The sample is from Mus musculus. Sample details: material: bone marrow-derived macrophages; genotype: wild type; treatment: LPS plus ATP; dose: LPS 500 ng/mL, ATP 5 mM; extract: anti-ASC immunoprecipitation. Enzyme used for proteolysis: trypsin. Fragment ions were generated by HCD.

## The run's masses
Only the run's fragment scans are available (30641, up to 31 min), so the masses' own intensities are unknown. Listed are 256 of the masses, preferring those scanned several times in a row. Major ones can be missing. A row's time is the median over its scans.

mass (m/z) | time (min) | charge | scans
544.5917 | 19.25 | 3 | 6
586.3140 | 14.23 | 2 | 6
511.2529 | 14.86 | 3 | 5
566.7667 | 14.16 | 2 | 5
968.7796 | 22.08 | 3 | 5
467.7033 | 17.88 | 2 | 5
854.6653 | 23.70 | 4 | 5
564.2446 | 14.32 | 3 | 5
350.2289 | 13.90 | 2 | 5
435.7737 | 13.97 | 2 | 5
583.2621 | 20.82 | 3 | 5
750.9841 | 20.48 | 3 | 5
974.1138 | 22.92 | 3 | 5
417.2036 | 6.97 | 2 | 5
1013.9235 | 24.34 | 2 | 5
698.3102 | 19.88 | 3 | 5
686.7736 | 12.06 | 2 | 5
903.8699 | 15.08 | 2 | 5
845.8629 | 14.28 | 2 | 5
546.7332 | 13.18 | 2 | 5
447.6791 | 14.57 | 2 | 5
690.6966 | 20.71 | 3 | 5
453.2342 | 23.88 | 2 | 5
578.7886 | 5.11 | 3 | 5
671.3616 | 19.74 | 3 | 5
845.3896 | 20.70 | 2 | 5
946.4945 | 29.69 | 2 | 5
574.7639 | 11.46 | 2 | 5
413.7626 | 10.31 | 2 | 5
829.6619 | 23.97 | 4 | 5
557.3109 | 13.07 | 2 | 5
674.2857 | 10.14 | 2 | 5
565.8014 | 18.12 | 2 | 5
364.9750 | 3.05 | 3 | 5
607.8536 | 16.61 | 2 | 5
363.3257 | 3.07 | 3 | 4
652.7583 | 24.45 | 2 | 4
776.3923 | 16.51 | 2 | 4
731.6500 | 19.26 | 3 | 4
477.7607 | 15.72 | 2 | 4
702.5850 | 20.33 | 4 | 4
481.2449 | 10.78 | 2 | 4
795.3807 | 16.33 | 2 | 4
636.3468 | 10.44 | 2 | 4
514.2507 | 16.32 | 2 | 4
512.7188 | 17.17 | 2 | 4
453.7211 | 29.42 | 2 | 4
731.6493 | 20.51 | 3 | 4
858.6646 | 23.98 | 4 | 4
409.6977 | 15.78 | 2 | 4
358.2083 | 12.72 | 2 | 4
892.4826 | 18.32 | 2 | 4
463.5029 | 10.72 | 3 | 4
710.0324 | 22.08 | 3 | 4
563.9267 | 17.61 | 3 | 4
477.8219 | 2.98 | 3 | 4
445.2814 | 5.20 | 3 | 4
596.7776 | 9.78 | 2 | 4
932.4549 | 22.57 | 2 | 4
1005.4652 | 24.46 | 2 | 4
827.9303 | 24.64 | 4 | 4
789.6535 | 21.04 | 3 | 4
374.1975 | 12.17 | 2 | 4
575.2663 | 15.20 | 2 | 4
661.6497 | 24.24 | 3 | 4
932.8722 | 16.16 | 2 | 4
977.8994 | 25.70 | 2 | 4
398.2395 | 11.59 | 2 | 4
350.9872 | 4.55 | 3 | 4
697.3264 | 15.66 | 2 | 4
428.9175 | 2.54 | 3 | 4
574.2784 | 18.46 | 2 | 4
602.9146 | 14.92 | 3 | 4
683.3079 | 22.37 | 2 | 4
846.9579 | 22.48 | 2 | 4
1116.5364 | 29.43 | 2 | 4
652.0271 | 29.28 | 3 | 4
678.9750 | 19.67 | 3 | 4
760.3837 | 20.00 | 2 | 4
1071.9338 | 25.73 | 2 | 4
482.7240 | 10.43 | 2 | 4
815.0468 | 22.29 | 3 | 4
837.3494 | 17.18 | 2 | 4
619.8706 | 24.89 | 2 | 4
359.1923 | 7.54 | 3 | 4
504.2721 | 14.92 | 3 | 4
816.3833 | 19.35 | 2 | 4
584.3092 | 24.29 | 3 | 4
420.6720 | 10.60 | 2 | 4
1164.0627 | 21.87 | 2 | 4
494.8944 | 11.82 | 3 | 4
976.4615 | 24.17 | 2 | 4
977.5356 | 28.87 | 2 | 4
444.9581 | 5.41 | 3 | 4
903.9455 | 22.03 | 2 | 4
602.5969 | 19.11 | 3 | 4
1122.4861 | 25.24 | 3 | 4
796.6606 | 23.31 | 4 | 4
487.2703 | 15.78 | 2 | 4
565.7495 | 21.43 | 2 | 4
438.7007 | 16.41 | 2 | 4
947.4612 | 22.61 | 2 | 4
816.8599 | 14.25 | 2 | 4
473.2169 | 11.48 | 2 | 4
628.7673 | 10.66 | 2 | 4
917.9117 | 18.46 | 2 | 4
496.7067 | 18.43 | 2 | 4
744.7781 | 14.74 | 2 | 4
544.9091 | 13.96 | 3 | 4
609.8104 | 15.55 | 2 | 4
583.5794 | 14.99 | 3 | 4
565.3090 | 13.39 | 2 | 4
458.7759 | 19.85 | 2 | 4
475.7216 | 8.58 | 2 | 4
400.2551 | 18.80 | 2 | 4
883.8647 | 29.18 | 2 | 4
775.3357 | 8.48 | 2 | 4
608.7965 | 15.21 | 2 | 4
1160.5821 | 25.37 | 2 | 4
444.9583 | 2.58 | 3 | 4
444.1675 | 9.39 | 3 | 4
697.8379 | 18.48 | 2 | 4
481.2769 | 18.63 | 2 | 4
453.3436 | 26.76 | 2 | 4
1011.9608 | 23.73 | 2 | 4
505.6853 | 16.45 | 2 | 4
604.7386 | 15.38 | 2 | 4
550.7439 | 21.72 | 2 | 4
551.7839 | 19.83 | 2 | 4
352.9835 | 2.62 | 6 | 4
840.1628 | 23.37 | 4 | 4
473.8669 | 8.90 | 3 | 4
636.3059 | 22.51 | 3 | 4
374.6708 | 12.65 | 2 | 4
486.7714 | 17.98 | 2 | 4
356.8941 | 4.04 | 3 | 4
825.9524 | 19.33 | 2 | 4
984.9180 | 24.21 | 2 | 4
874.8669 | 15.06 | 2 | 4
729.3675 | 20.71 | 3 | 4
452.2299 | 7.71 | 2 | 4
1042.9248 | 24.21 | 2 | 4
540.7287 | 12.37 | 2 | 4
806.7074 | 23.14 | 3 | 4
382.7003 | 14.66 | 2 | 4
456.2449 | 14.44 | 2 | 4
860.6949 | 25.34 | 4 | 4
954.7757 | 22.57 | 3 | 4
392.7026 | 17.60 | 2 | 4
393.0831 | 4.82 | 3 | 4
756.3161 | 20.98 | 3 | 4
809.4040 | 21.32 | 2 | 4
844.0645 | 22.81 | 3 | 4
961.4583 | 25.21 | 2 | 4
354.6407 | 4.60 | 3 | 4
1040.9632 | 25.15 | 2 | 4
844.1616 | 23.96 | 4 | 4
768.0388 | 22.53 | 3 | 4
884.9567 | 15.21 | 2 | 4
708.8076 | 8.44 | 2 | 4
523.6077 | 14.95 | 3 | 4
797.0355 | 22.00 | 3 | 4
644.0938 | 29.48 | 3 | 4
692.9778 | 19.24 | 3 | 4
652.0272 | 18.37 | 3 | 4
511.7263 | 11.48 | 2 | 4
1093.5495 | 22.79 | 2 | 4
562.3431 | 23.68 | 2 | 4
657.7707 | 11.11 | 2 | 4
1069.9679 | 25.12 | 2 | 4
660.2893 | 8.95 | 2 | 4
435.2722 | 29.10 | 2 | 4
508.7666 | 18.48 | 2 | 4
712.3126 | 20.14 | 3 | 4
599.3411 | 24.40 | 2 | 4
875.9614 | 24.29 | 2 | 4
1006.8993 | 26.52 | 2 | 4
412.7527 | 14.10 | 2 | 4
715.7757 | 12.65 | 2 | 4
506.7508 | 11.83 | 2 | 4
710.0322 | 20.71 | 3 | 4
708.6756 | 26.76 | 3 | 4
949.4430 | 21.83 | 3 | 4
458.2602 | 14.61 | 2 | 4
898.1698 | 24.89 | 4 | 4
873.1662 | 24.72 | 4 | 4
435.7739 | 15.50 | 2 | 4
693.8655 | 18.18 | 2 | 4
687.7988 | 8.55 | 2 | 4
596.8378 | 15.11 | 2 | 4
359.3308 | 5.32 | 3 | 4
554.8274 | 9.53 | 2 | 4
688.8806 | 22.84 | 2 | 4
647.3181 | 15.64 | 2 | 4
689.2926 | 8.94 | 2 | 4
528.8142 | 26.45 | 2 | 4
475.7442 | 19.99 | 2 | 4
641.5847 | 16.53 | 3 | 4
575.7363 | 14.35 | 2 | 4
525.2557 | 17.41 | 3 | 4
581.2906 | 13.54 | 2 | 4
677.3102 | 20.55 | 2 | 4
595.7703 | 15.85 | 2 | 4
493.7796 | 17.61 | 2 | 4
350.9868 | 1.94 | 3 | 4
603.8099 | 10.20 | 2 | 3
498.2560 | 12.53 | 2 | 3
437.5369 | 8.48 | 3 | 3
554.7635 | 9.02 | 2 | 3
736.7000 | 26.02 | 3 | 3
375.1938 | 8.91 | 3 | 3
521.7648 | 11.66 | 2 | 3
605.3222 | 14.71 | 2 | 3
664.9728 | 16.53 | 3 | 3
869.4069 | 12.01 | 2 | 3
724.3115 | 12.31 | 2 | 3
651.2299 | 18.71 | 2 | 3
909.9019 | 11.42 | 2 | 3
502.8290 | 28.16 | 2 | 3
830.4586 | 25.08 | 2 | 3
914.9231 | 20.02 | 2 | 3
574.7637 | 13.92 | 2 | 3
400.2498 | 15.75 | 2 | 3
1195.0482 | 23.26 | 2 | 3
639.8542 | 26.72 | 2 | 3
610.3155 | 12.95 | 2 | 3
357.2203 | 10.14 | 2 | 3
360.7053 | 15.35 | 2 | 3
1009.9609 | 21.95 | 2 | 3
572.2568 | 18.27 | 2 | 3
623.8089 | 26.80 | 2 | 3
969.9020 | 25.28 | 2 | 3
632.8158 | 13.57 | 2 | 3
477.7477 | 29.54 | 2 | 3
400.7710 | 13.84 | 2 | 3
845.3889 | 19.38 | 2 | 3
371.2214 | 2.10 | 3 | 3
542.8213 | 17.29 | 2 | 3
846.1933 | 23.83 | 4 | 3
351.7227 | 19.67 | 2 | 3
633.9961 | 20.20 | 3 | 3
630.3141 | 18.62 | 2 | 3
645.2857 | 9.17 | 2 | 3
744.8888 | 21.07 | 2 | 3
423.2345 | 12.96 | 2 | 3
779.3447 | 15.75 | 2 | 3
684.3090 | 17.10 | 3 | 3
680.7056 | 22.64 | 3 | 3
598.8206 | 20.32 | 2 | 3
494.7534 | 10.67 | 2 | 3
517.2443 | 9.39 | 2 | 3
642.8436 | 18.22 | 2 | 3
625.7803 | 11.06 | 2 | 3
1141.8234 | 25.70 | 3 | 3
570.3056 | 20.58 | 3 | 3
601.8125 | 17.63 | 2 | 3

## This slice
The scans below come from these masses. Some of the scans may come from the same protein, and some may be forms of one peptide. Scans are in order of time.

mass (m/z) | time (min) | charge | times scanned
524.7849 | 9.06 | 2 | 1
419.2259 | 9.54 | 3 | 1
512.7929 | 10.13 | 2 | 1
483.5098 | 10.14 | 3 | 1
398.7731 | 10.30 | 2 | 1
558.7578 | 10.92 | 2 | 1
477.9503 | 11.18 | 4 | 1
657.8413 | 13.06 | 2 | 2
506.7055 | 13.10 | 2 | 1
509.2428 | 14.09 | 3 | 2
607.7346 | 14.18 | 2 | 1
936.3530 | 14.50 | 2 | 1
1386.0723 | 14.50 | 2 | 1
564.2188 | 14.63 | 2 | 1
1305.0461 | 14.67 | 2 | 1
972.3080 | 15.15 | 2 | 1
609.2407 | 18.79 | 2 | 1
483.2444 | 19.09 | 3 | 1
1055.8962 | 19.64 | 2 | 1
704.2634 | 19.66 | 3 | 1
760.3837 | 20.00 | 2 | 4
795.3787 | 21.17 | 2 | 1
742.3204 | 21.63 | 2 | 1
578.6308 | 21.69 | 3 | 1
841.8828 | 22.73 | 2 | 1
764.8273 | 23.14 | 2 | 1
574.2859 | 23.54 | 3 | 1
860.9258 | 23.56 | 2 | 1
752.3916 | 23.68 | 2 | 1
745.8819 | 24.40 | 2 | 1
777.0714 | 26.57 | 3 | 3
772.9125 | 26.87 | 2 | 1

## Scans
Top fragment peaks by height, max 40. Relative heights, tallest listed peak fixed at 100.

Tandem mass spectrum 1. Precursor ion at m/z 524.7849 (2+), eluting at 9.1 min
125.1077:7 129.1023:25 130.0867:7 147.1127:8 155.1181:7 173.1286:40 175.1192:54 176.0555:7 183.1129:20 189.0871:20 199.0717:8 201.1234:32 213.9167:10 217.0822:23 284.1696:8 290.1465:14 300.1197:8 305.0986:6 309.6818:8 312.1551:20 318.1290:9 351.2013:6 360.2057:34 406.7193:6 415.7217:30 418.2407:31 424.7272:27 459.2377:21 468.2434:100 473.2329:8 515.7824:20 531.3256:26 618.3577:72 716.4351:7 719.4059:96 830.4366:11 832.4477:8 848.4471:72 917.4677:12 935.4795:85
Putative peptide: LSETSIKDR [99%]
From: LIM domain and actin-binding protein 1 (Lima1, Q9ERG0)
Fragment assignments: a2 = 173.1286 | y1 = 175.1192 | b2-H2O = 183.1129 | int TS = 189.0871 | int SE-H2O = 199.0717 | b2 = 201.1234 | int SE = 217.0822 | y2 = 290.1465 | int SET-H2O = 300.1197 | y5++ = 309.6818 | b3-H2O = 312.1551 | int SET = 318.1290 | y6-H2O++ = 351.2013 | y6++ = 360.2057 | y7-H2O++ = 415.7217 | y3 = 418.2407 | y7++ = 424.7272 | y8-H2O++ = 459.2377 | y8++ = 468.2434 | prec-H2O++ = 515.7824 | y4 = 531.3256 | y5 = 618.3577 | y6 = 719.4059 | y7-H2O = 830.4366 | y7 = 848.4471 | y8-H2O = 917.4677 | y8 = 935.4795

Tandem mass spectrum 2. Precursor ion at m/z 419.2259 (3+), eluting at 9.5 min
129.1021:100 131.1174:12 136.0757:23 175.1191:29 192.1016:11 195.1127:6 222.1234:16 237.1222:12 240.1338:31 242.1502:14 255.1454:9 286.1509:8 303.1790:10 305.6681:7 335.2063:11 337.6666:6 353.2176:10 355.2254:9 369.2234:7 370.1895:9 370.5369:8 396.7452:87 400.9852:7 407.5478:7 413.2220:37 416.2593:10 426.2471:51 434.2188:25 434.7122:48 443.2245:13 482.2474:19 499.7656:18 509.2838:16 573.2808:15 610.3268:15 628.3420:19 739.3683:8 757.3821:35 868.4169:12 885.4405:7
Putative peptide: KELPQDLEGAR [75%]
Fragment assignments: y1 = 175.1191 | b2-H2O = 240.1338 | y3-NH3 = 286.1509 | y3 = 303.1790 | b3-H2O = 353.2176 | prec-H2O+++ = 413.2220 | y8-H2O++ = 434.2188 | y8-NH3++ = 434.7122 | y8++ = 443.2245 | y9++ = 499.7656 | y8-NH3 = 868.4169 | y8 = 885.4405

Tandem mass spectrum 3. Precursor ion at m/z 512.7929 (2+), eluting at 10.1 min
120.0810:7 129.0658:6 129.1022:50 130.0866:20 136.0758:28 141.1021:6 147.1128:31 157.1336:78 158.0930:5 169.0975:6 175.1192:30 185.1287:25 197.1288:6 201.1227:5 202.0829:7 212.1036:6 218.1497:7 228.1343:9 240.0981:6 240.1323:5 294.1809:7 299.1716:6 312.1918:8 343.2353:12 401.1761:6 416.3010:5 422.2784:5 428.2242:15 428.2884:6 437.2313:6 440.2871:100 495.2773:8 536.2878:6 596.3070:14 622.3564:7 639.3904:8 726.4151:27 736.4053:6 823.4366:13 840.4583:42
Putative peptide: ALNSQAPPVK [99%]
From: Ras GTPase-activating protein 4 (Rasa4, Q6PFQ7)
Fragment assignments: y1-H2O = 129.1022 | y1-NH3 = 130.0866 | int AP-CO = 141.1021 | y1 = 147.1128 | a2 = 157.1336 | int AP = 169.0975 | b2 = 185.1287 | int PV = 197.1288 | int NS = 202.0829 | int LN = 228.1343 | int PPV = 294.1809 | b3 = 299.1716 | y3 = 343.2353 | int NSQA = 401.1761 | y4-H2O = 422.2784 | y4 = 440.2871 | y6-NH3 = 622.3564 | y7 = 726.4151 | y8-NH3 = 823.4366 | y8 = 840.4583

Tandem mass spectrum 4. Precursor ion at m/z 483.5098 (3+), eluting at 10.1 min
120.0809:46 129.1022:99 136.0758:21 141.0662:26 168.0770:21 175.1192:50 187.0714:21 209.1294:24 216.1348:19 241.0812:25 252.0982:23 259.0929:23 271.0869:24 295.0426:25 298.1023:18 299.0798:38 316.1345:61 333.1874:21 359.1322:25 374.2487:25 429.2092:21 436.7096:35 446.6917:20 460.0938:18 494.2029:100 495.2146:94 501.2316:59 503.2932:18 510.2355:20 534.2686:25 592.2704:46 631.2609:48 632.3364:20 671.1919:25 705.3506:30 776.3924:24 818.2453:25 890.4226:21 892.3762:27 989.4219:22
Putative peptide: HC[+58.0055]C[+58.0055]PGGFHC[+58.0055]SAR [90%]
From: Progranulin (Grn, P28798)
Fragment assignments: immonium F = 120.0809 | y1 = 175.1192 | a2 = 271.0869 | b2 = 299.0798 | y5++ = 316.1345 | y3 = 333.1874 | y8++ = 446.6917 | b3 = 460.0938 | y4 = 494.2029 | y9++ = 495.2146 | y5 = 631.2609 | b6 = 671.1919 | b7 = 818.2453 | y8 = 892.3762 | y9 = 989.4219

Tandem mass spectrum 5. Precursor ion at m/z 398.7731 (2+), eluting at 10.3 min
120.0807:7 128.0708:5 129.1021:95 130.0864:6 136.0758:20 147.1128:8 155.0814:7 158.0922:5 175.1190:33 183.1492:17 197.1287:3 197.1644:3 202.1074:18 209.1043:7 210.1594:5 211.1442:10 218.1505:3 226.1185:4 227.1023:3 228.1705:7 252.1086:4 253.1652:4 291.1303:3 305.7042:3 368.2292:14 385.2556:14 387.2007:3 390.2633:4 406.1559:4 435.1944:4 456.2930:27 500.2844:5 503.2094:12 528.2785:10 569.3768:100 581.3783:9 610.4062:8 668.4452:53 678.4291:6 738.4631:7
Putative peptide: KVIAPLR [99%]
From: Progranulin (Grn, P28798)
Fragment assignments: y1-NH3 = 158.0922 | y1 = 175.1190 | b2-H2O = 210.1594 | b2-NH3 = 211.1442 | b2 = 228.1705 | y3-NH3 = 368.2292 | y3 = 385.2556 | prec-NH3++ = 390.2633 | y4 = 456.2930 | y5 = 569.3768 | y6 = 668.4452

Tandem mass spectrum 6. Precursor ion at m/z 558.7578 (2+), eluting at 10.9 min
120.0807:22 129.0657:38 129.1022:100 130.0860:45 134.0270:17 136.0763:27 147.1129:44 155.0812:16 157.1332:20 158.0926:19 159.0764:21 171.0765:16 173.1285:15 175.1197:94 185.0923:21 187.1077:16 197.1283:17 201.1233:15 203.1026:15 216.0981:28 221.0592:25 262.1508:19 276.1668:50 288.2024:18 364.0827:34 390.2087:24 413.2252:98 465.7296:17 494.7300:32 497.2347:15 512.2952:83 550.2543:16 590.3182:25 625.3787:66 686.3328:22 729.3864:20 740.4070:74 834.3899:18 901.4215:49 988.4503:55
Putative peptide: GASC[+58.0055]DLVHTR [90%]
From: Progranulin (Grn, P28798)
Fragment assignments: b2 = 129.0657 | y1-NH3 = 158.0926 | int AS = 159.0764 | y1 = 175.1197 | b3 = 216.0981 | y2 = 276.1668 | int SC[+58.0055]D = 364.0827 | y3 = 413.2252 | y8++ = 494.7300 | y4 = 512.2952 | y5 = 625.3787 | y6 = 740.4070 | y7 = 901.4215 | y8 = 988.4503

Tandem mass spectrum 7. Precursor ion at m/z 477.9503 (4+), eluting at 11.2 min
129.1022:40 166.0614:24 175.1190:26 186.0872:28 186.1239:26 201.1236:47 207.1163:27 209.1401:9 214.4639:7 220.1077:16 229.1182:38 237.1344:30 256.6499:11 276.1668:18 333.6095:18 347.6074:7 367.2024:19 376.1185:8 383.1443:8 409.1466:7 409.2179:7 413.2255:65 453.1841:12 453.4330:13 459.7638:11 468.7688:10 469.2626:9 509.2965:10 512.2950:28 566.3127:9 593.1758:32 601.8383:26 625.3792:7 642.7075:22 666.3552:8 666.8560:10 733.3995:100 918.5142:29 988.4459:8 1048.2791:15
Compared with scan 6, this peptide measures about 792.27 Da heavier. Shared peaks include that scan's y1, y2, y3, y4, y5 and y8.
Putative peptide: VHC[+58.0055]C[+58.0055]PHGASC[+58.0055]DLVHTR [90%]
From: Progranulin (Grn, P28798)
Fragment assignments: y1 = 175.1190 | y3++ = 207.1163 | a2 = 209.1401 | b2 = 237.1344 | y4++ = 256.6499 | y2 = 276.1668 | y3 = 413.2255 | y15++++ = 453.1841 | y15++++ isotope = 453.4330 | y4 = 512.2950 | y5 = 625.3792 | b11++ = 642.7075 | y8 = 988.4459

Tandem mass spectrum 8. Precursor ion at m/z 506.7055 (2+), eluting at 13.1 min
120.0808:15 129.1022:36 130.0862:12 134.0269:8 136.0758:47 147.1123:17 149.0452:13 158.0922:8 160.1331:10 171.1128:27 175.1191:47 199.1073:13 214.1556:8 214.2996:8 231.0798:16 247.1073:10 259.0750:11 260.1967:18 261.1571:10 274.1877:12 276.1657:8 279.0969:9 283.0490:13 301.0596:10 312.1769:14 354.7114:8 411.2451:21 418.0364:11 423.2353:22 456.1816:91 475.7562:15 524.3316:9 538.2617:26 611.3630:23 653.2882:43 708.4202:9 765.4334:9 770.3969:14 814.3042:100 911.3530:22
Putative peptide: TPC[+58.0055]DDFTR [90%]
From: Progranulin (Grn, P28798)
Fragment assignments: immonium F = 120.0808 | y1-NH3 = 158.0922 | a2 = 171.1128 | y1 = 175.1191 | b2 = 199.1073 | int PC[+58.0055]-CO = 231.0798 | int PC[+58.0055] = 259.0750 | y2 = 276.1657 | y3 = 423.2353 | y7++ = 456.1816 | y4 = 538.2617 | y5 = 653.2882 | y6 = 814.3042 | y7 = 911.3530

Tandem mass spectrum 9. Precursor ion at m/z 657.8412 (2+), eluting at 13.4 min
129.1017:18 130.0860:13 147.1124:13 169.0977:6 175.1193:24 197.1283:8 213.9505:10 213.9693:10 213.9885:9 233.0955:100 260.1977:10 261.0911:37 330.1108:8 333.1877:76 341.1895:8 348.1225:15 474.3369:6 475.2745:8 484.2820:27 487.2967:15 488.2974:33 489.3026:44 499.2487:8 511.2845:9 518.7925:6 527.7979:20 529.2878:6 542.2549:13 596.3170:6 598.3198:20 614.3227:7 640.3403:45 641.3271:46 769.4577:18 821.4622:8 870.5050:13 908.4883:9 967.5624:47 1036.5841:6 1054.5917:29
Putative peptide: C[+58.0055]VSPTGTHTLLK [90%]
From: Progranulin (Grn, P28798)
Fragment assignments: y1-H2O = 129.1017 | y1-NH3 = 130.0860 | y1 = 147.1124 | a2 = 233.0955 | y2 = 260.1977 | b2 = 261.0911 | b3-H2O = 330.1108 | b3 = 348.1225 | y9-H2O++ = 475.2745 | y9++ = 484.2820 | y10-H2O++ = 518.7925 | y10++ = 527.7979 | y7 = 769.4577 | y8 = 870.5050 | y9 = 967.5624 | y10-H2O = 1036.5841 | y10 = 1054.5917

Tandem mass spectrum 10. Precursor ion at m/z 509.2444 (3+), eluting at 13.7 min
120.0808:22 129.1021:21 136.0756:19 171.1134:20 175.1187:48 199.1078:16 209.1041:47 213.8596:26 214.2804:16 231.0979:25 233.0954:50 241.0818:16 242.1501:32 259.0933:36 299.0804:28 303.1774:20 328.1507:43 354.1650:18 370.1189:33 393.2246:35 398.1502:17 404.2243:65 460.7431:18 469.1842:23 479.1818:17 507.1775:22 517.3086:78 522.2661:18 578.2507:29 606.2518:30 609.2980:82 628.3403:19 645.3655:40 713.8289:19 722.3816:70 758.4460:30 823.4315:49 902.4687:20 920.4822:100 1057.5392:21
Putative peptide: VC[+58.0055]HAHPTLSEAFR [90%]
From: Dihydrolipoyl dehydrogenase, mitochondrial (Dld, O08749)
Fragment assignments: immonium F = 120.0808 | int PT-CO = 171.1134 | y1 = 175.1187 | int PT = 199.1078 | int HA = 209.1041 | a2 = 233.0954 | int C[+58.0055]H = 299.0804 | int C[+58.0055]HA = 370.1189 | y3 = 393.2246 | b3 = 398.1502 | y8++ = 460.7431 | b4 = 469.1842 | int C[+58.0055]HAH = 507.1775 | y4 = 522.2661 | y5 = 609.2980 | y12++ = 713.8289 | y6 = 722.3816 | y7 = 823.4315 | y8-H2O = 902.4687 | y8 = 920.4822 | y9 = 1057.5392

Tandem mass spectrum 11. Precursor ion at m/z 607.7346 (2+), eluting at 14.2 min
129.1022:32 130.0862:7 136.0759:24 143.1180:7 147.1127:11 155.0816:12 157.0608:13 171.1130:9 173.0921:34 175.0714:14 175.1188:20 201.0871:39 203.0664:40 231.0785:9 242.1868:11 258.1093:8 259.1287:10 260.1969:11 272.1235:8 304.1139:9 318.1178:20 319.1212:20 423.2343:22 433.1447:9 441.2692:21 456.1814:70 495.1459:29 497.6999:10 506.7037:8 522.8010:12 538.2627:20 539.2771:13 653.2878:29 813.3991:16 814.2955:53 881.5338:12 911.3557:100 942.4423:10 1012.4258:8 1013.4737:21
Compared with scan 8, this peptide measures about 202.06 Da heavier. Shared peaks include scan 8's y1, y3, y4, y5, y6, y7 and y7++.
Putative peptide: SDTPC[+58.0055]DDFTR [90%]
From: Progranulin (Grn, P28798)
Fragment assignments: a2 = 175.0714 | y1 = 175.1188 | b2 = 203.0664 | b3 = 304.1139 | y3 = 423.2343 | y7++ = 456.1814 | y8-H2O++ = 497.6999 | y8++ = 506.7037 | y4 = 538.2627 | y5 = 653.2878 | y6 = 814.2955 | y7 = 911.3557

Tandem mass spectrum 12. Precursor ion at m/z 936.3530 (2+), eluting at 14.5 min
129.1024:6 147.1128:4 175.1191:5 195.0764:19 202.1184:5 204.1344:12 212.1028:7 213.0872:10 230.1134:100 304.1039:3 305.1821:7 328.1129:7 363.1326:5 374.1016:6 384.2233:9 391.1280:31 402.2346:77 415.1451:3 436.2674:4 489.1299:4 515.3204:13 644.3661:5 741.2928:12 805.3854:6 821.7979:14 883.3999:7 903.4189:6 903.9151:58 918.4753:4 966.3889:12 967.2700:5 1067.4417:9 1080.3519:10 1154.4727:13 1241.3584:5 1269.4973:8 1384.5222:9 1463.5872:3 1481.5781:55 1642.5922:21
Putative peptide: TQC[+58.0055]PDDSTC[+58.0055]C[+58.0055]ELPTGK [90%]
From: Progranulin (Grn, P28798)
Fragment assignments: y1-H2O = 129.1024 | y1 = 147.1128 | a2 = 202.1184 | y2 = 204.1344 | b2-H2O = 212.1028 | b2-NH3 = 213.0872 | b2 = 230.1134 | y3 = 305.1821 | int PDD = 328.1129 | a3 = 363.1326 | b3-NH3 = 374.1016 | y4-H2O = 384.2233 | b3 = 391.1280 | y4 = 402.2346 | int PDDS = 415.1451 | int C[+58.0055]PDD = 489.1299 | y5 = 515.3204 | y6 = 644.3661 | y13++ = 741.2928 | y14++ = 821.7979 | y8 = 966.3889 | y9 = 1067.4417 | y10 = 1154.4727 | y11 = 1269.4973 | y12 = 1384.5222 | y13 = 1481.5781 | y14 = 1642.5922

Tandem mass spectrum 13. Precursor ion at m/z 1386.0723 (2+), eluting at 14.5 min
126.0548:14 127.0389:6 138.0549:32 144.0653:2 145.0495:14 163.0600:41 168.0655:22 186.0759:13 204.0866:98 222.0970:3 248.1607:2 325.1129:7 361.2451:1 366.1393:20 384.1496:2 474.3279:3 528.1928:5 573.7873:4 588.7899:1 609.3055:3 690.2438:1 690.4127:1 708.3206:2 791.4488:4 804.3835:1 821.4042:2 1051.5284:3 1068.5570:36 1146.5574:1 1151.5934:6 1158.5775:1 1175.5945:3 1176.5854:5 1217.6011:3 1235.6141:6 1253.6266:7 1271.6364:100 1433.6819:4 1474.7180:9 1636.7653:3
Putative peptide: N[+1702.5813]YTTDLLTK [90%]
From: Progranulin (Grn, P28798)
Fragment assignments: HexNAc fragment = 138.0549 | HexNAc fragment = 144.0653 | HexNAc-2H2O = 168.0655 | HexNAc-H2O = 186.0759 | HexNAc = 204.0866 | y2 = 248.1607 | y3 = 361.2451 | HexHexNAc = 366.1393 | y4 = 474.3279 | Hex2HexNAc = 528.1928 | b6 = 708.3206 | y7 = 791.4488 | b7-NH3 = 804.3835 | b7 = 821.4042 | Y0 = 1068.5570 | Y1 = 1271.6364 | Y2 = 1474.7180 | Y3 = 1636.7653

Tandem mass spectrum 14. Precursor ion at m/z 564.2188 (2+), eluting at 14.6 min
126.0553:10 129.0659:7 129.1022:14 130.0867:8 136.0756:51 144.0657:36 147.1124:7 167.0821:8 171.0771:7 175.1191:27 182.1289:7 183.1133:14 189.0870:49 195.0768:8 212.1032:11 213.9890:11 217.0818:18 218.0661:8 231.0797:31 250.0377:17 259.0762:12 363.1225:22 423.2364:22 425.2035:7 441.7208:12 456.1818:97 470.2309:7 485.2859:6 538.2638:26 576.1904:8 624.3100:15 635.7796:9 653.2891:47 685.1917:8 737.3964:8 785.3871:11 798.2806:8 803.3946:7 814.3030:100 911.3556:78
Against scan 11, this peptide measures about 87.03 Da lighter. Recurring here: scan 11's y1, y3, y4, y5, y6, y7 and y7++. Shifted by that mass: that scan's b3 to 217.0818 (b2 here).
Putative peptide: DTPC[+58.0055]DDFTR [90%]
From: Progranulin (Grn, P28798)
Fragment assignments: y1 = 175.1191 | a2 = 189.0870 | b2 = 217.0818 | int PC[+58.0055]-CO = 231.0797 | int PC[+58.0055] = 259.0762 | y3 = 423.2364 | y7++ = 456.1818 | y4 = 538.2638 | y5 = 653.2891 | y6 = 814.3030 | y7 = 911.3556

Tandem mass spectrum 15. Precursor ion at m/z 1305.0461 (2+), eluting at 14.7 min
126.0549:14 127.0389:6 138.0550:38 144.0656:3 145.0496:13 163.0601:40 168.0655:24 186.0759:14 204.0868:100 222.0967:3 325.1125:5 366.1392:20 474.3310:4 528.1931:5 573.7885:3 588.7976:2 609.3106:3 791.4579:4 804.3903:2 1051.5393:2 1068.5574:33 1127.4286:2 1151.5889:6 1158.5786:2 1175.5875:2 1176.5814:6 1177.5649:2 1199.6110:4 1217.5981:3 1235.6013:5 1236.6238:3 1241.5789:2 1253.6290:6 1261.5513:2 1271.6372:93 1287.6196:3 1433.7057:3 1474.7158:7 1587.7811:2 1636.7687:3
Putative peptide: N[+1540.5285]YTTDLLTK [90%]
From: Progranulin (Grn, P28798)
Fragment assignments: HexNAc fragment = 138.0550 | HexNAc fragment = 144.0656 | HexNAc-2H2O = 168.0655 | HexNAc-H2O = 186.0759 | HexNAc = 204.0868 | HexHexNAc = 366.1392 | y4 = 474.3310 | Hex2HexNAc = 528.1931 | y7 = 791.4579 | b7-NH3 = 804.3903 | Y0 = 1068.5574 | Y1 = 1271.6372 | Y2 = 1474.7158 | Y3 = 1636.7687

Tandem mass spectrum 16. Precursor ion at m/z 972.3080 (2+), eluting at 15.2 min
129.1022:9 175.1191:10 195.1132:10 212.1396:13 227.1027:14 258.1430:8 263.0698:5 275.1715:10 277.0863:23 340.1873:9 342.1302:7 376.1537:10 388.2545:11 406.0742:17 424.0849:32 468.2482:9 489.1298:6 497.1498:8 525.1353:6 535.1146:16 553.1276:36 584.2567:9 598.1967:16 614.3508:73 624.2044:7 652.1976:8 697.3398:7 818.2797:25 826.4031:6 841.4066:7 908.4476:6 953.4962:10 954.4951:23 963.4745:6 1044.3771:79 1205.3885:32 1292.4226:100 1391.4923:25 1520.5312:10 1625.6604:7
Putative peptide: C[+58.0055]DM[+15.9949]EVSC[+58.0055]PEGYTC[+58.0055]C[+58.0055]R [90%]
From: Progranulin (Grn, P28798)
Fragment assignments: y1 = 175.1191 | int PE = 227.1027 | int DM[+15.9949] = 263.0698 | int M[+15.9949]E = 277.0863 | int M[+15.9949]EV = 376.1537 | b3-H2O = 406.0742 | b3 = 424.0849 | b4-CH4SO = 489.1298 | y3 = 497.1498 | a4 = 525.1353 | b4-H2O = 535.1146 | b4 = 553.1276 | y4 = 598.1967 | a5 = 624.2044 | b5 = 652.1976 | y6 = 818.2797 | y8 = 1044.3771 | y9 = 1205.3885 | y10 = 1292.4226 | y11 = 1391.4923 | y12 = 1520.5312

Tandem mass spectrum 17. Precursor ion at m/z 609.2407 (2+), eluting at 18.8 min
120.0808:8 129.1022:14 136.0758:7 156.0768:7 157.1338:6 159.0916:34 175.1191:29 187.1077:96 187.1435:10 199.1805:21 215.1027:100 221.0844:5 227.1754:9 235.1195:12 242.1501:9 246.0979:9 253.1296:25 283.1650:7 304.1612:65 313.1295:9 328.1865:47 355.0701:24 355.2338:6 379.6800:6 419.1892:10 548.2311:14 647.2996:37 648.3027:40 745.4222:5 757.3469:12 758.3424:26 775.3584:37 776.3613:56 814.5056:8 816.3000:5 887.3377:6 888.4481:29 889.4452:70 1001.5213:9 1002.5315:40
Putative peptide: GSWAC[+58.0055]C[+58.0055]QLPH [70%]
From: Progranulin (Grn, P28798), if the peptide is right
Fragment assignments: y1 = 156.0768 | immonium W = 159.0916 | y2-H2O = 235.1195 | y2 = 253.1296 | b3-H2O = 313.1295 | y6 = 816.3000 | y7 = 887.3377

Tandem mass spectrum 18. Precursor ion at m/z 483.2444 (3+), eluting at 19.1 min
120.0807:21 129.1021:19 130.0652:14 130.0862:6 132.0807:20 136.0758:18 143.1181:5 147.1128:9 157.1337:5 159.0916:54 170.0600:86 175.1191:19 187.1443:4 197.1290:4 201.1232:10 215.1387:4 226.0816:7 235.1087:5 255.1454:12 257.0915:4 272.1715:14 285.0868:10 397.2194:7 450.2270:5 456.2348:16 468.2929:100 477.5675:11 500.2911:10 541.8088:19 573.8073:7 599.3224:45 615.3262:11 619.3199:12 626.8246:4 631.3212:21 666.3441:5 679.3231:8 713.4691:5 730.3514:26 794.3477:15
Putative peptide: WDM[+15.9949]FLRDPVPR [99%]
From: Progranulin (Grn, P28798)
Fragment assignments: immonium F = 120.0807 | immonium W = 159.0916 | y1 = 175.1191 | y2-NH3 = 255.1454 | y2 = 272.1715 | y4 = 468.2929 | prec-NH3+++ = 477.5675 | y8++ = 500.2911 | y9-CH4SO++ = 541.8088 | y9++ = 573.8073 | y10-CH4SO++ = 599.3224 | y10++ = 631.3212

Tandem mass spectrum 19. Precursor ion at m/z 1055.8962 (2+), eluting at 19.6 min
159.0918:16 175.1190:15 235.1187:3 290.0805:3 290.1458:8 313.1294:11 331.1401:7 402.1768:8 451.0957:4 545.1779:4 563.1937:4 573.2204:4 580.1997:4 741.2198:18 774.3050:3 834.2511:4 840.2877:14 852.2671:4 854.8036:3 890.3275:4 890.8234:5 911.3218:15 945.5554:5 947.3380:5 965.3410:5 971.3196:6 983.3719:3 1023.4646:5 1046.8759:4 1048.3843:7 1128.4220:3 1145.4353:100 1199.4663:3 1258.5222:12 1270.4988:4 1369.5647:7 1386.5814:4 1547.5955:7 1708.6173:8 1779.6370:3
Putative peptide: GSWAC[+58.0055]C[+58.0055]QLPHAVC[+58.0055]C[+58.0055]EDR with an M+1 precursor [90%]
From: Progranulin (Grn, P28798)
Fragment assignments: immonium W = 159.0918 | y1 = 175.1190 | int PH = 235.1187 | int C[+58.0055]Q = 290.0805 | y2 = 290.1458 | b3-H2O = 313.1294 | b3 = 331.1401 | b4 = 402.1768 | int C[+58.0055]C[+58.0055]Q = 451.0957 | b5-H2O = 545.1779 | b5 = 563.1937 | y9++ = 573.2204 | y4 = 580.1997 | y5 = 741.2198 | y12++ = 774.3050 | b7-H2O = 834.2511 | y6 = 840.2877 | b7 = 852.2671 | y13++ = 854.8036 | y14++ = 890.3275 | y14++ isotope = 890.8234 | y7 = 911.3218 | b8-H2O = 947.3380 | b8 = 965.3410 | y15++ = 983.3719 | prec-NH3++ = 1046.8759 | y8 = 1048.3843 | y9-NH3 = 1128.4220 | y9 = 1145.4353 | b10 = 1199.4663 | y10 = 1258.5222 | b11 = 1270.4988 | b12 = 1369.5647 | y11 = 1386.5814 | y12 = 1547.5955 | y13 = 1708.6173 | y14 = 1779.6370

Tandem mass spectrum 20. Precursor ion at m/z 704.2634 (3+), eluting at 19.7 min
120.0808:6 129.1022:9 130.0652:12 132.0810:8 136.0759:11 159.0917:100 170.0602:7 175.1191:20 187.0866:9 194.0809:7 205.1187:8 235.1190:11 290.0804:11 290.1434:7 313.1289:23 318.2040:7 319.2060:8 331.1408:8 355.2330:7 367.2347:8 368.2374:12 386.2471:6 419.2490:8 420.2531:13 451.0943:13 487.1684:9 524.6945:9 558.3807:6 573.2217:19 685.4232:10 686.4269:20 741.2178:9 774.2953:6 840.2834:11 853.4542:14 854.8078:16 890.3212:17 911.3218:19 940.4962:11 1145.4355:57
Putative peptide: GSWAC[+58.0055]C[+58.0055]QLPHAVC[+58.0055]C[+58.0055]EDR with an M+1 precursor [90%]
From: Progranulin (Grn, P28798)
Fragment assignments: immonium W = 159.0917 | y1 = 175.1191 | int PH = 235.1190 | int C[+58.0055]Q = 290.0804 | y2 = 290.1434 | b3-H2O = 313.1289 | b3 = 331.1408 | int C[+58.0055]C[+58.0055]Q = 451.0943 | y8++ = 524.6945 | y9++ = 573.2217 | y5 = 741.2178 | y12++ = 774.2953 | y6 = 840.2834 | y13++ = 854.8078 | y14++ = 890.3212 | y7 = 911.3218 | y9 = 1145.4355

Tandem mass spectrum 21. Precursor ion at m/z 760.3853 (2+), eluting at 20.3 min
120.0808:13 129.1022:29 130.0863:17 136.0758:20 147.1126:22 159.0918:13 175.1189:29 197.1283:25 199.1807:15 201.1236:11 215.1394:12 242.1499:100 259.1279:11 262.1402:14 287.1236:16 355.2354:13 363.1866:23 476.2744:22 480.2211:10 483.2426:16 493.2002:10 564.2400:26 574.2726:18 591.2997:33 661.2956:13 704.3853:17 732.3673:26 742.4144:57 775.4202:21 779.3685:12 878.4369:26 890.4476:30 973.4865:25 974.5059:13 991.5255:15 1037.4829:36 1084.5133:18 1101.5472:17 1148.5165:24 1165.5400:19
Putative peptide: GALLQM[+15.9949]DAIDLTDK [99%]
From: Apoptosis-associated speck-like protein containing a CARD (Pycard, Q9EPB4)
Fragment assignments: y1-H2O = 129.1022 | y1-NH3 = 130.0863 | y1 = 147.1126 | int LT-H2O = 197.1283 | int LT = 215.1394 | b3 = 242.1499 | y2 = 262.1402 | b4 = 355.2354 | y3 = 363.1866 | y4 = 476.2744 | y5-NH3 = 574.2726 | y5 = 591.2997 | y6 = 704.3853 | y7 = 775.4202 | y8 = 890.4476 | y9-CH4SO = 973.4865 | y9 = 1037.4829 | y10-CH4SO = 1101.5472 | y10-NH3 = 1148.5165 | y10 = 1165.5400

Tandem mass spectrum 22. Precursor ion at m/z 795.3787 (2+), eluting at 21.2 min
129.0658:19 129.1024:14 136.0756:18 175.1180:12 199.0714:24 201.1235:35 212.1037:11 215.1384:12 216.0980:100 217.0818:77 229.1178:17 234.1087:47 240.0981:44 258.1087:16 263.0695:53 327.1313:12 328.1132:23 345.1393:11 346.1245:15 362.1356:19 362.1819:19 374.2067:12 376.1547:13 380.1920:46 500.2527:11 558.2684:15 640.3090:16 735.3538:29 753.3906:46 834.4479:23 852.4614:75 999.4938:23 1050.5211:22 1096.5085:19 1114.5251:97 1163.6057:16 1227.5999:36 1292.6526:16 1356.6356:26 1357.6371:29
Putative peptide: EIHPYLVM[+15.9949]DLEQS [99%]
From: Apoptosis-associated speck-like protein containing a CARD (Pycard, Q9EPB4)
Fragment assignments: immonium Y = 136.0756 | int DL-CO = 201.1235 | a2 = 215.1384 | y2-H2O = 216.0980 | y2-NH3 = 217.0818 | int DL = 229.1178 | y2 = 234.1087 | int EQ-H2O = 240.0981 | int EQ = 258.1087 | int M[+15.9949]D = 263.0695 | y3-H2O = 345.1393 | y3-NH3 = 346.1245 | int VM[+15.9949]D = 362.1356 | b3-H2O = 362.1819 | int PYL = 374.2067 | int M[+15.9949]DL = 376.1547 | b3 = 380.1920 | b8++ = 500.2527 | b5 = 640.3090 | b6 = 753.3906 | b7-H2O = 834.4479 | b7 = 852.4614 | b8 = 999.4938 | b9-CH4SO = 1050.5211 | b9-H2O = 1096.5085 | b9 = 1114.5251 | b10-CH4SO = 1163.6057 | b10 = 1227.5999 | b11-CH4SO = 1292.6526 | b11 = 1356.6356 | b11 isotope = 1357.6371

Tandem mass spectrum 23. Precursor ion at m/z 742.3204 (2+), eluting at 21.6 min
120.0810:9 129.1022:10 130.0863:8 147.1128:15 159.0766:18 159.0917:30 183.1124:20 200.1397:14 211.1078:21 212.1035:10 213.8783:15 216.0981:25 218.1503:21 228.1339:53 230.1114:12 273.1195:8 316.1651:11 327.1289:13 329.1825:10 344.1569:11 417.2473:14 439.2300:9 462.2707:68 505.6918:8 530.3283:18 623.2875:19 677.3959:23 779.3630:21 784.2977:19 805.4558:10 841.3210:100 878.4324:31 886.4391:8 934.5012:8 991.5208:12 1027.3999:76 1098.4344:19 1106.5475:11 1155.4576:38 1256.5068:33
Putative peptide: LNTGAWGC[+58.0055]C[+58.0055]PFAK [90%]
From: Progranulin (Grn, P28798)
Fragment assignments: immonium F = 120.0810 | y1-H2O = 129.1022 | y1-NH3 = 130.0863 | y1 = 147.1128 | int TG = 159.0766 | immonium W = 159.0917 | a2 = 200.1397 | b2-NH3 = 211.1078 | int TGA-H2O = 212.1035 | int NT = 216.0981 | y2 = 218.1503 | b2 = 228.1339 | int TGA = 230.1114 | int NTG = 273.1195 | int PFA = 316.1651 | b3 = 329.1825 | int NTGA = 344.1569 | b5-H2O = 439.2300 | y4 = 462.2707 | y8-NH3++ = 505.6918 | y5 = 623.2875 | y6 = 784.2977 | y7 = 841.3210 | y8 = 1027.3999 | y9 = 1098.4344 | y10 = 1155.4576 | y11 = 1256.5068

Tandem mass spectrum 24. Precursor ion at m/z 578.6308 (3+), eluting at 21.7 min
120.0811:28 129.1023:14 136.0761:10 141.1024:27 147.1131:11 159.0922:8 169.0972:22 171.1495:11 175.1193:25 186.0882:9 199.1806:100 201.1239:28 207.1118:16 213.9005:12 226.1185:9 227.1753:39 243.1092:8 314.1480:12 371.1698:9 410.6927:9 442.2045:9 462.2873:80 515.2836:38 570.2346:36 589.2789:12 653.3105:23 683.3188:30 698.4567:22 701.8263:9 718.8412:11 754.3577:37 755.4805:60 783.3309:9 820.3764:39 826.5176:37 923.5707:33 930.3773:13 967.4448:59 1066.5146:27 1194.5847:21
Putative peptide: LLANQQVFHISC[+58.0055]FR [90%]
From: LIM domain and actin-binding protein 1 (Lima1, Q9ERG0)
Fragment assignments: immonium F = 120.0811 | y1 = 175.1193 | int AN = 186.0882 | a2 = 199.1806 | int IS = 201.1239 | b2 = 227.1753 | int NQ = 243.1092 | int ANQ = 314.1480 | int NQQ = 371.1698 | y6++ = 410.6927 | int ANQQ = 442.2045 | y4 = 570.2346 | y9-NH3++ = 589.2789 | y10-NH3++ = 653.3105 | y5 = 683.3188 | y11++ = 718.8412 | y12++ = 754.3577 | y6 = 820.3764 | y7 = 967.4448 | y8 = 1066.5146
Likely also present: FSPAGPILSIR (2+), giving y6 = 698.4567 | y7 = 755.4805 | y8 = 826.5176 | y9 = 923.5707

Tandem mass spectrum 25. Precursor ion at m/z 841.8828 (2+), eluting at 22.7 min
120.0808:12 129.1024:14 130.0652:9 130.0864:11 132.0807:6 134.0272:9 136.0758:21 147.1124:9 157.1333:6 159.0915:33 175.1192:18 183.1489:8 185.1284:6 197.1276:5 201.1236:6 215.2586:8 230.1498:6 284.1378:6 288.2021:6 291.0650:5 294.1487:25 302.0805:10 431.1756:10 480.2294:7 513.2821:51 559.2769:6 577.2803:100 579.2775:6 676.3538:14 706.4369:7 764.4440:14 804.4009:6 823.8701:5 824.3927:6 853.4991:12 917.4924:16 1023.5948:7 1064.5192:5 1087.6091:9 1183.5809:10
Putative peptide: GTC[+58.0055]EM[+15.9949]GILQVPWM[+15.9949]K [90%]
From: Progranulin (Grn, P28798)
Fragment assignments: y1-H2O = 129.1024 | y1-NH3 = 130.0864 | y1 = 147.1124 | immonium W = 159.0915 | int VP = 197.1276 | y2-CH4SO = 230.1498 | int PW = 284.1378 | int C[+58.0055]E = 291.0650 | y2 = 294.1487 | b3-H2O = 302.0805 | int PWM[+15.9949] = 431.1756 | y3 = 480.2294 | y4-CH4SO = 513.2821 | y4 = 577.2803 | y5 = 676.3538 | y6 = 804.4009 | y7-CH4SO = 853.4991 | y7 = 917.4924 | y9-CH4SO = 1023.5948 | y9 = 1087.6091

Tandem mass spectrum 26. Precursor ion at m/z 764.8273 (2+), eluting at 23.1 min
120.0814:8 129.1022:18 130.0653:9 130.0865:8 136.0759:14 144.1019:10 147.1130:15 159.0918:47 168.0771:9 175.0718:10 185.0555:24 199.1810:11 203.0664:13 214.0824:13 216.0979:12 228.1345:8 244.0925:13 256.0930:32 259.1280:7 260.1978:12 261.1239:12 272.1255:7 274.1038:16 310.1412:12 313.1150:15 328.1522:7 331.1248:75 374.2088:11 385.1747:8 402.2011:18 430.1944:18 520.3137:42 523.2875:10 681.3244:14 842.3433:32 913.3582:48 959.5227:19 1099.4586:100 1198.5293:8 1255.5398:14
Putative peptide: DSAGVWAC[+58.0055]C[+58.0055]PYLK [90%]
From: Progranulin (Grn, P28798)
Fragment assignments: y1-H2O = 129.1022 | y1-NH3 = 130.0865 | immonium Y = 136.0759 | y1 = 147.1130 | immonium W = 159.0918 | a2 = 175.0718 | b2-H2O = 185.0555 | b2 = 203.0664 | int SAG = 216.0979 | int AGV = 228.1345 | b3-H2O = 256.0930 | y2 = 260.1978 | int PY = 261.1239 | b3 = 274.1038 | b4-H2O = 313.1150 | b4 = 331.1248 | int PYL = 374.2088 | a5 = 402.2011 | b5 = 430.1944 | y4 = 520.3137 | y5 = 681.3244 | y6 = 842.3433 | y8 = 1099.4586 | y9 = 1198.5293 | y10 = 1255.5398

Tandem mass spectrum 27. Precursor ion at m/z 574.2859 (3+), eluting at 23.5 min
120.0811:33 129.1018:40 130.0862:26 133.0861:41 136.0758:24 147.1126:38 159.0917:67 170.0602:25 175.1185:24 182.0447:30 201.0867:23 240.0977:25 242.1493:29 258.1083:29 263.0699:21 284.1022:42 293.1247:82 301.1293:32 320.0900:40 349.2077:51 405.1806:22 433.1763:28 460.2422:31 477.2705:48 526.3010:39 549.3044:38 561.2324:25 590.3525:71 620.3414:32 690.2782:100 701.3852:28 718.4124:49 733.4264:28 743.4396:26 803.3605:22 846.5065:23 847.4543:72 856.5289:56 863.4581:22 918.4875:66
Putative peptide: DM[+15.9949]GLQELAEQLQTTK [99%]
From: Apoptosis-associated speck-like protein containing a CARD (Pycard, Q9EPB4)
Fragment assignments: y1-H2O = 129.1018 | y1-NH3 = 130.0862 | y1 = 147.1126 | int AE = 201.0867 | int QE-H2O = 240.0977 | int LQ = 242.1493 | int QE = 258.1083 | b2 = 263.0699 | b3 = 320.0900 | y3 = 349.2077 | a4 = 405.1806 | b4 = 433.1763 | y4-NH3 = 460.2422 | y4 = 477.2705 | b5 = 561.2324 | y5 = 590.3525 | b6 = 690.2782 | y12++ = 701.3852 | y6 = 718.4124 | b7 = 803.3605 | y7 = 847.4543 | y8 = 918.4875
Likely also present: WNLLAPYAAK (2+), giving b2 = 301.1293 | y5 = 549.3044 | y6 = 620.3414 | y7 = 733.4264 | y8 = 846.5065

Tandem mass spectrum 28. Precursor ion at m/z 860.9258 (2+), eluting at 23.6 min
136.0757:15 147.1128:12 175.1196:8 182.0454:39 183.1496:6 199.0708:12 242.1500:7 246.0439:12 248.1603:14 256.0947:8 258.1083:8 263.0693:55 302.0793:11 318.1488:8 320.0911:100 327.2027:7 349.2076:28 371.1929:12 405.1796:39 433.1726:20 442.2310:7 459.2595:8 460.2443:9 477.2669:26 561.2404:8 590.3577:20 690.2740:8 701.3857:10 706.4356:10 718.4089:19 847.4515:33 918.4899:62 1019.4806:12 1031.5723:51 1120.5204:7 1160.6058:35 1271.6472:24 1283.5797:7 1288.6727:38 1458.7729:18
Same neutral mass as scan 27, at another charge and at about the same time. The peaks in common include scan 27's b6, y1, y3, y4, y6, y7, y8 and y12++.
Putative peptide: DM[+15.9949]GLQELAEQLQTTK [99%]
From: Apoptosis-associated speck-like protein containing a CARD (Pycard, Q9EPB4)
Fragment assignments: y1 = 147.1128 | b2-CH4SO = 199.0708 | int LQ = 242.1500 | y2 = 248.1603 | b3-CH4SO = 256.0947 | int QE = 258.1083 | b2 = 263.0693 | b3-H2O = 302.0793 | int M[+15.9949]GL = 318.1488 | b3 = 320.0911 | y3 = 349.2076 | int LQE = 371.1929 | a4 = 405.1796 | b4 = 433.1726 | int QELA = 442.2310 | y4-H2O = 459.2595 | y4-NH3 = 460.2443 | y4 = 477.2669 | b6 = 690.2740 | y12++ = 701.3857 | y6 = 718.4089 | y7 = 847.4515 | y8 = 918.4899 | y9 = 1031.5723 | y10 = 1160.6058 | y11-NH3 = 1271.6472 | y11 = 1288.6727 | y13 = 1458.7729

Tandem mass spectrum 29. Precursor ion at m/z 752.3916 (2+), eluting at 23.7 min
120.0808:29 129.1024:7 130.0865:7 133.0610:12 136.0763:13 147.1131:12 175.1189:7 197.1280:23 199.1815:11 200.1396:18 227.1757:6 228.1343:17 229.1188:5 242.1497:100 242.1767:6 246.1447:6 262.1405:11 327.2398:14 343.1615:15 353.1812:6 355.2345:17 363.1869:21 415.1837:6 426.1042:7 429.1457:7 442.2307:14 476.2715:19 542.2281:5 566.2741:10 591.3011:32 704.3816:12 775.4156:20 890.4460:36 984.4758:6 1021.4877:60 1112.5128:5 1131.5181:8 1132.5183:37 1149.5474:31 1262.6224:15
Against scan 21, this peptide measures about 15.99 Da lighter. The peaks in common include that scan's y1, y2, y3, y4, y5, y6, y7 and y8. Shifted by that mass: that scan's y9 to 1021.4877, y10 to 1149.5474.
Putative peptide: GALLQMDAIDLTDK [99%]
From: Apoptosis-associated speck-like protein containing a CARD (Pycard, Q9EPB4)
Fragment assignments: y1-H2O = 129.1024 | y1-NH3 = 130.0865 | y1 = 147.1131 | int LL-CO = 199.1815 | int LL = 227.1757 | int ID = 229.1188 | b3 = 242.1497 | y2 = 262.1405 | a4 = 327.2398 | b4 = 355.2345 | y3 = 363.1869 | int DAID = 415.1837 | y4 = 476.2715 | y10-H2O++ = 566.2741 | y5 = 591.3011 | y6 = 704.3816 | y7 = 775.4156 | y8 = 890.4460 | y9 = 1021.4877 | y10-NH3 = 1132.5183 | y10 = 1149.5474 | y11 = 1262.6224

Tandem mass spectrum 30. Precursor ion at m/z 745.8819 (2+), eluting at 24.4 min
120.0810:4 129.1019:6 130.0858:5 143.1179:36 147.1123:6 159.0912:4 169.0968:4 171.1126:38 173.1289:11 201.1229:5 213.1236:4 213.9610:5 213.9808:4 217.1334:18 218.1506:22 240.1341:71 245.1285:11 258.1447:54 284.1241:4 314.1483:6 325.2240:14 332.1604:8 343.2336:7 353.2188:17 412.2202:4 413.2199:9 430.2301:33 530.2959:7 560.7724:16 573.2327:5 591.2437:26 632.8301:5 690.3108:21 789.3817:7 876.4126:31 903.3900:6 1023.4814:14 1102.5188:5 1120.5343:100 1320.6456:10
Putative peptide: AVSLPFSVVC[+58.0055]PDAK [90%]
From: Progranulin (Grn, P28798)
Fragment assignments: immonium F = 120.0810 | y1-H2O = 129.1019 | y1-NH3 = 130.0858 | a2 = 143.1179 | y1 = 147.1123 | b2 = 171.1126 | y2-NH3 = 201.1229 | int PF-CO = 217.1334 | y2 = 218.1506 | b3-H2O = 240.1341 | int PF = 245.1285 | b3 = 258.1447 | int PDA = 284.1241 | int PFS-H2O = 314.1483 | int PFS = 332.1604 | b4-H2O = 353.2188 | y4-H2O = 412.2202 | y4 = 430.2301 | int PFSVV = 530.2959 | y10++ = 560.7724 | y5-H2O = 573.2327 | y5 = 591.2437 | y6 = 690.3108 | y7 = 789.3817 | y8 = 876.4126 | y9 = 1023.4814 | y10-H2O = 1102.5188 | y10 = 1120.5343 | y12 = 1320.6456

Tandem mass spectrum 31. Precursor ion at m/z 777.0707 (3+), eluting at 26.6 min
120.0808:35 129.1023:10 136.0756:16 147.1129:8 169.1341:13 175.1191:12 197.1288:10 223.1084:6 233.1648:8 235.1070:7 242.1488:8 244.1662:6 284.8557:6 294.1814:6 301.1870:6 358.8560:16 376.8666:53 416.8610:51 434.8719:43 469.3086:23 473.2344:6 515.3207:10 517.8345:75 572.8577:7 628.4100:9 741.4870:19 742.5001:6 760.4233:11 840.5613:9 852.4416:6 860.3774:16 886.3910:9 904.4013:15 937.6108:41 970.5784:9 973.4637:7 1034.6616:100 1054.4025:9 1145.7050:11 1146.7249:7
Putative peptide: TC[+58.0055]EK[+58.0055]DVDFIQPPVLLTLGPK [35%]
From: Progranulin (Grn, P28798), if the peptide is right
Fragment assignments: immonium F = 120.0808 | y1-H2O = 129.1023 | y1 = 147.1129 | int PV-CO = 169.1341 | int PV = 197.1288 | int IQ = 242.1488 | y2 = 244.1662 | int PPV = 294.1814 | y3 = 301.1870 | y9++ = 469.3086 | y5 = 515.3207 | y10++ = 517.8345 | y11-H2O++ = 572.8577 | y6 = 628.4100 | y7 = 741.4870 | y8 = 840.5613 | y9 = 937.6108 | y10 = 1034.6616 | b8 = 1054.4025 | y11-NH3 = 1145.7050

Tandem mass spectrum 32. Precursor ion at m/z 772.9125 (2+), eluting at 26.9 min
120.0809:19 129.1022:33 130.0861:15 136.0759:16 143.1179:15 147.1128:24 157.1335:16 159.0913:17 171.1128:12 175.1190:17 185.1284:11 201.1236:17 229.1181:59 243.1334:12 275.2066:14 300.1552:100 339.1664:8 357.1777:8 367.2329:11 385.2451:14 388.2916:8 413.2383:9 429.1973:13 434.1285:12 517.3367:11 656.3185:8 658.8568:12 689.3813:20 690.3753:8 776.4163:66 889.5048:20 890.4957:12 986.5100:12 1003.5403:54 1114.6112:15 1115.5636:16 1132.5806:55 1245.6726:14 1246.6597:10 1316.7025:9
Putative peptide: LDALENLSGDELKK [99%]
From: Apoptosis-associated speck-like protein containing a CARD (Pycard, Q9EPB4)
Fragment assignments: y1-H2O = 129.1022 | y1-NH3 = 130.0861 | y1 = 147.1128 | int AL-CO = 157.1335 | int AL = 185.1284 | a2 = 201.1236 | b2 = 229.1181 | int LE = 243.1334 | y2 = 275.2066 | b3 = 300.1552 | int LEN-H2O = 339.1664 | int LEN = 357.1777 | a4 = 385.2451 | y3 = 388.2916 | b4 = 413.2383 | int DALE = 429.1973 | y4 = 517.3367 | b6 = 656.3185 | y12++ = 658.8568 | y6 = 689.3813 | y7 = 776.4163 | y8 = 889.5048 | y9-NH3 = 986.5100 | y9 = 1003.5403 | y10-NH3 = 1115.5636 | y10 = 1132.5806 | y11 = 1245.6726 | y12 = 1316.7025

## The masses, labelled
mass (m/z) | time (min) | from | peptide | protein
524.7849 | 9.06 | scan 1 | LSETSIKDR | Lima1
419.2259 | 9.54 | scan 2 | KELPQDLEGAR (uncertain) | -
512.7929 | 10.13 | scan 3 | ALNSQAPPVK | Rasa4
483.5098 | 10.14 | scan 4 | HC[+58.0055]C[+58.0055]PGGFHC[+58.0055]SAR | Grn
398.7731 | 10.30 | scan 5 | KVIAPLR | Grn
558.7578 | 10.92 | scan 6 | GASC[+58.0055]DLVHTR | Grn
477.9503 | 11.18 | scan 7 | VHC[+58.0055]C[+58.0055]PHGASC[+58.0055]DLVHTR | Grn
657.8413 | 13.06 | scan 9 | C[+58.0055]VSPTGTHTLLK | Grn
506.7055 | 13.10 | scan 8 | TPC[+58.0055]DDFTR | Grn
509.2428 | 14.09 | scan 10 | VC[+58.0055]HAHPTLSEAFR | Dld
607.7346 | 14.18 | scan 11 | SDTPC[+58.0055]DDFTR | Grn
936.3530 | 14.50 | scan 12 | TQC[+58.0055]PDDSTC[+58.0055]C[+58.0055]ELPTGK | Grn
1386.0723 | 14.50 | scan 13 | N[+1702.5813]YTTDLLTK | Grn
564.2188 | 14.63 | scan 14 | DTPC[+58.0055]DDFTR | Grn
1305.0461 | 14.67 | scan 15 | N[+1540.5285]YTTDLLTK | Grn
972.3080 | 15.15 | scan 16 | C[+58.0055]DM[+15.9949]EVSC[+58.0055]PEGYTC[+58.0055]C[+58.0055]R | Grn
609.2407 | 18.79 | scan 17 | GSWAC[+58.0055]C[+58.0055]QLPH (uncertain) | Grn, if the peptide is right
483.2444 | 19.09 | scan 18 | WDM[+15.9949]FLRDPVPR | Grn
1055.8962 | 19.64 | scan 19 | GSWAC[+58.0055]C[+58.0055]QLPHAVC[+58.0055]C[+58.0055]EDR with an M+1 precursor | Grn
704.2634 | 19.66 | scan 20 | GSWAC[+58.0055]C[+58.0055]QLPHAVC[+58.0055]C[+58.0055]EDR with an M+1 precursor | Grn
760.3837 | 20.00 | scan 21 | GALLQM[+15.9949]DAIDLTDK | Pycard
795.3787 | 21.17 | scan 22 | EIHPYLVM[+15.9949]DLEQS | Pycard
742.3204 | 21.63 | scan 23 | LNTGAWGC[+58.0055]C[+58.0055]PFAK | Grn
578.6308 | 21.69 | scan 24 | LLANQQVFHISC[+58.0055]FR | Lima1
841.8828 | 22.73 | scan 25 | GTC[+58.0055]EM[+15.9949]GILQVPWM[+15.9949]K | Grn
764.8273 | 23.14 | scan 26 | DSAGVWAC[+58.0055]C[+58.0055]PYLK | Grn
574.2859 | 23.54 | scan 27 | DM[+15.9949]GLQELAEQLQTTK | Pycard
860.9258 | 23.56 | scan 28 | DM[+15.9949]GLQELAEQLQTTK | Pycard
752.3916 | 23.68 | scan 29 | GALLQMDAIDLTDK | Pycard
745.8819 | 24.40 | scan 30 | AVSLPFSVVC[+58.0055]PDAK | Grn
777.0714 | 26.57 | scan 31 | TC[+58.0055]EK[+58.0055]DVDFIQPPVLLTLGPK (only a guess) | Grn, if the peptide is right
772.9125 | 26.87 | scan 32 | LDALENLSGDELKK | Pycard

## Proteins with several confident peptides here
- Scans 1 and 24: 2 peptides of LIM domain and actin-binding protein 1 (Lima1, Q9ERG0). These scans cover residues 262-270 and 401-414 of its 753 residues.
- Scans 4, 5, 6, 7, 8, 9, 11, 12, 13, 14, 15, 16, 18, 19, 20, 23, 25, 26 and 30: 17 peptides of Progranulin (Grn, P28798). These scans cover residues 161-188, 198-227, 263-271, 282-309, 331-351, 360-369, 460-476, 532-544, 553-564 and 576-586 of its 589 residues. Scans 17 and 31 may belong here too.
- Scans 21, 22, 27, 28, 29 and 32: 4 peptides of Apoptosis-associated speck-like protein containing a CARD (Pycard, Q9EPB4). These scans cover residues 9-22, 42-55, 75-89 and 181-193 of its 193 residues.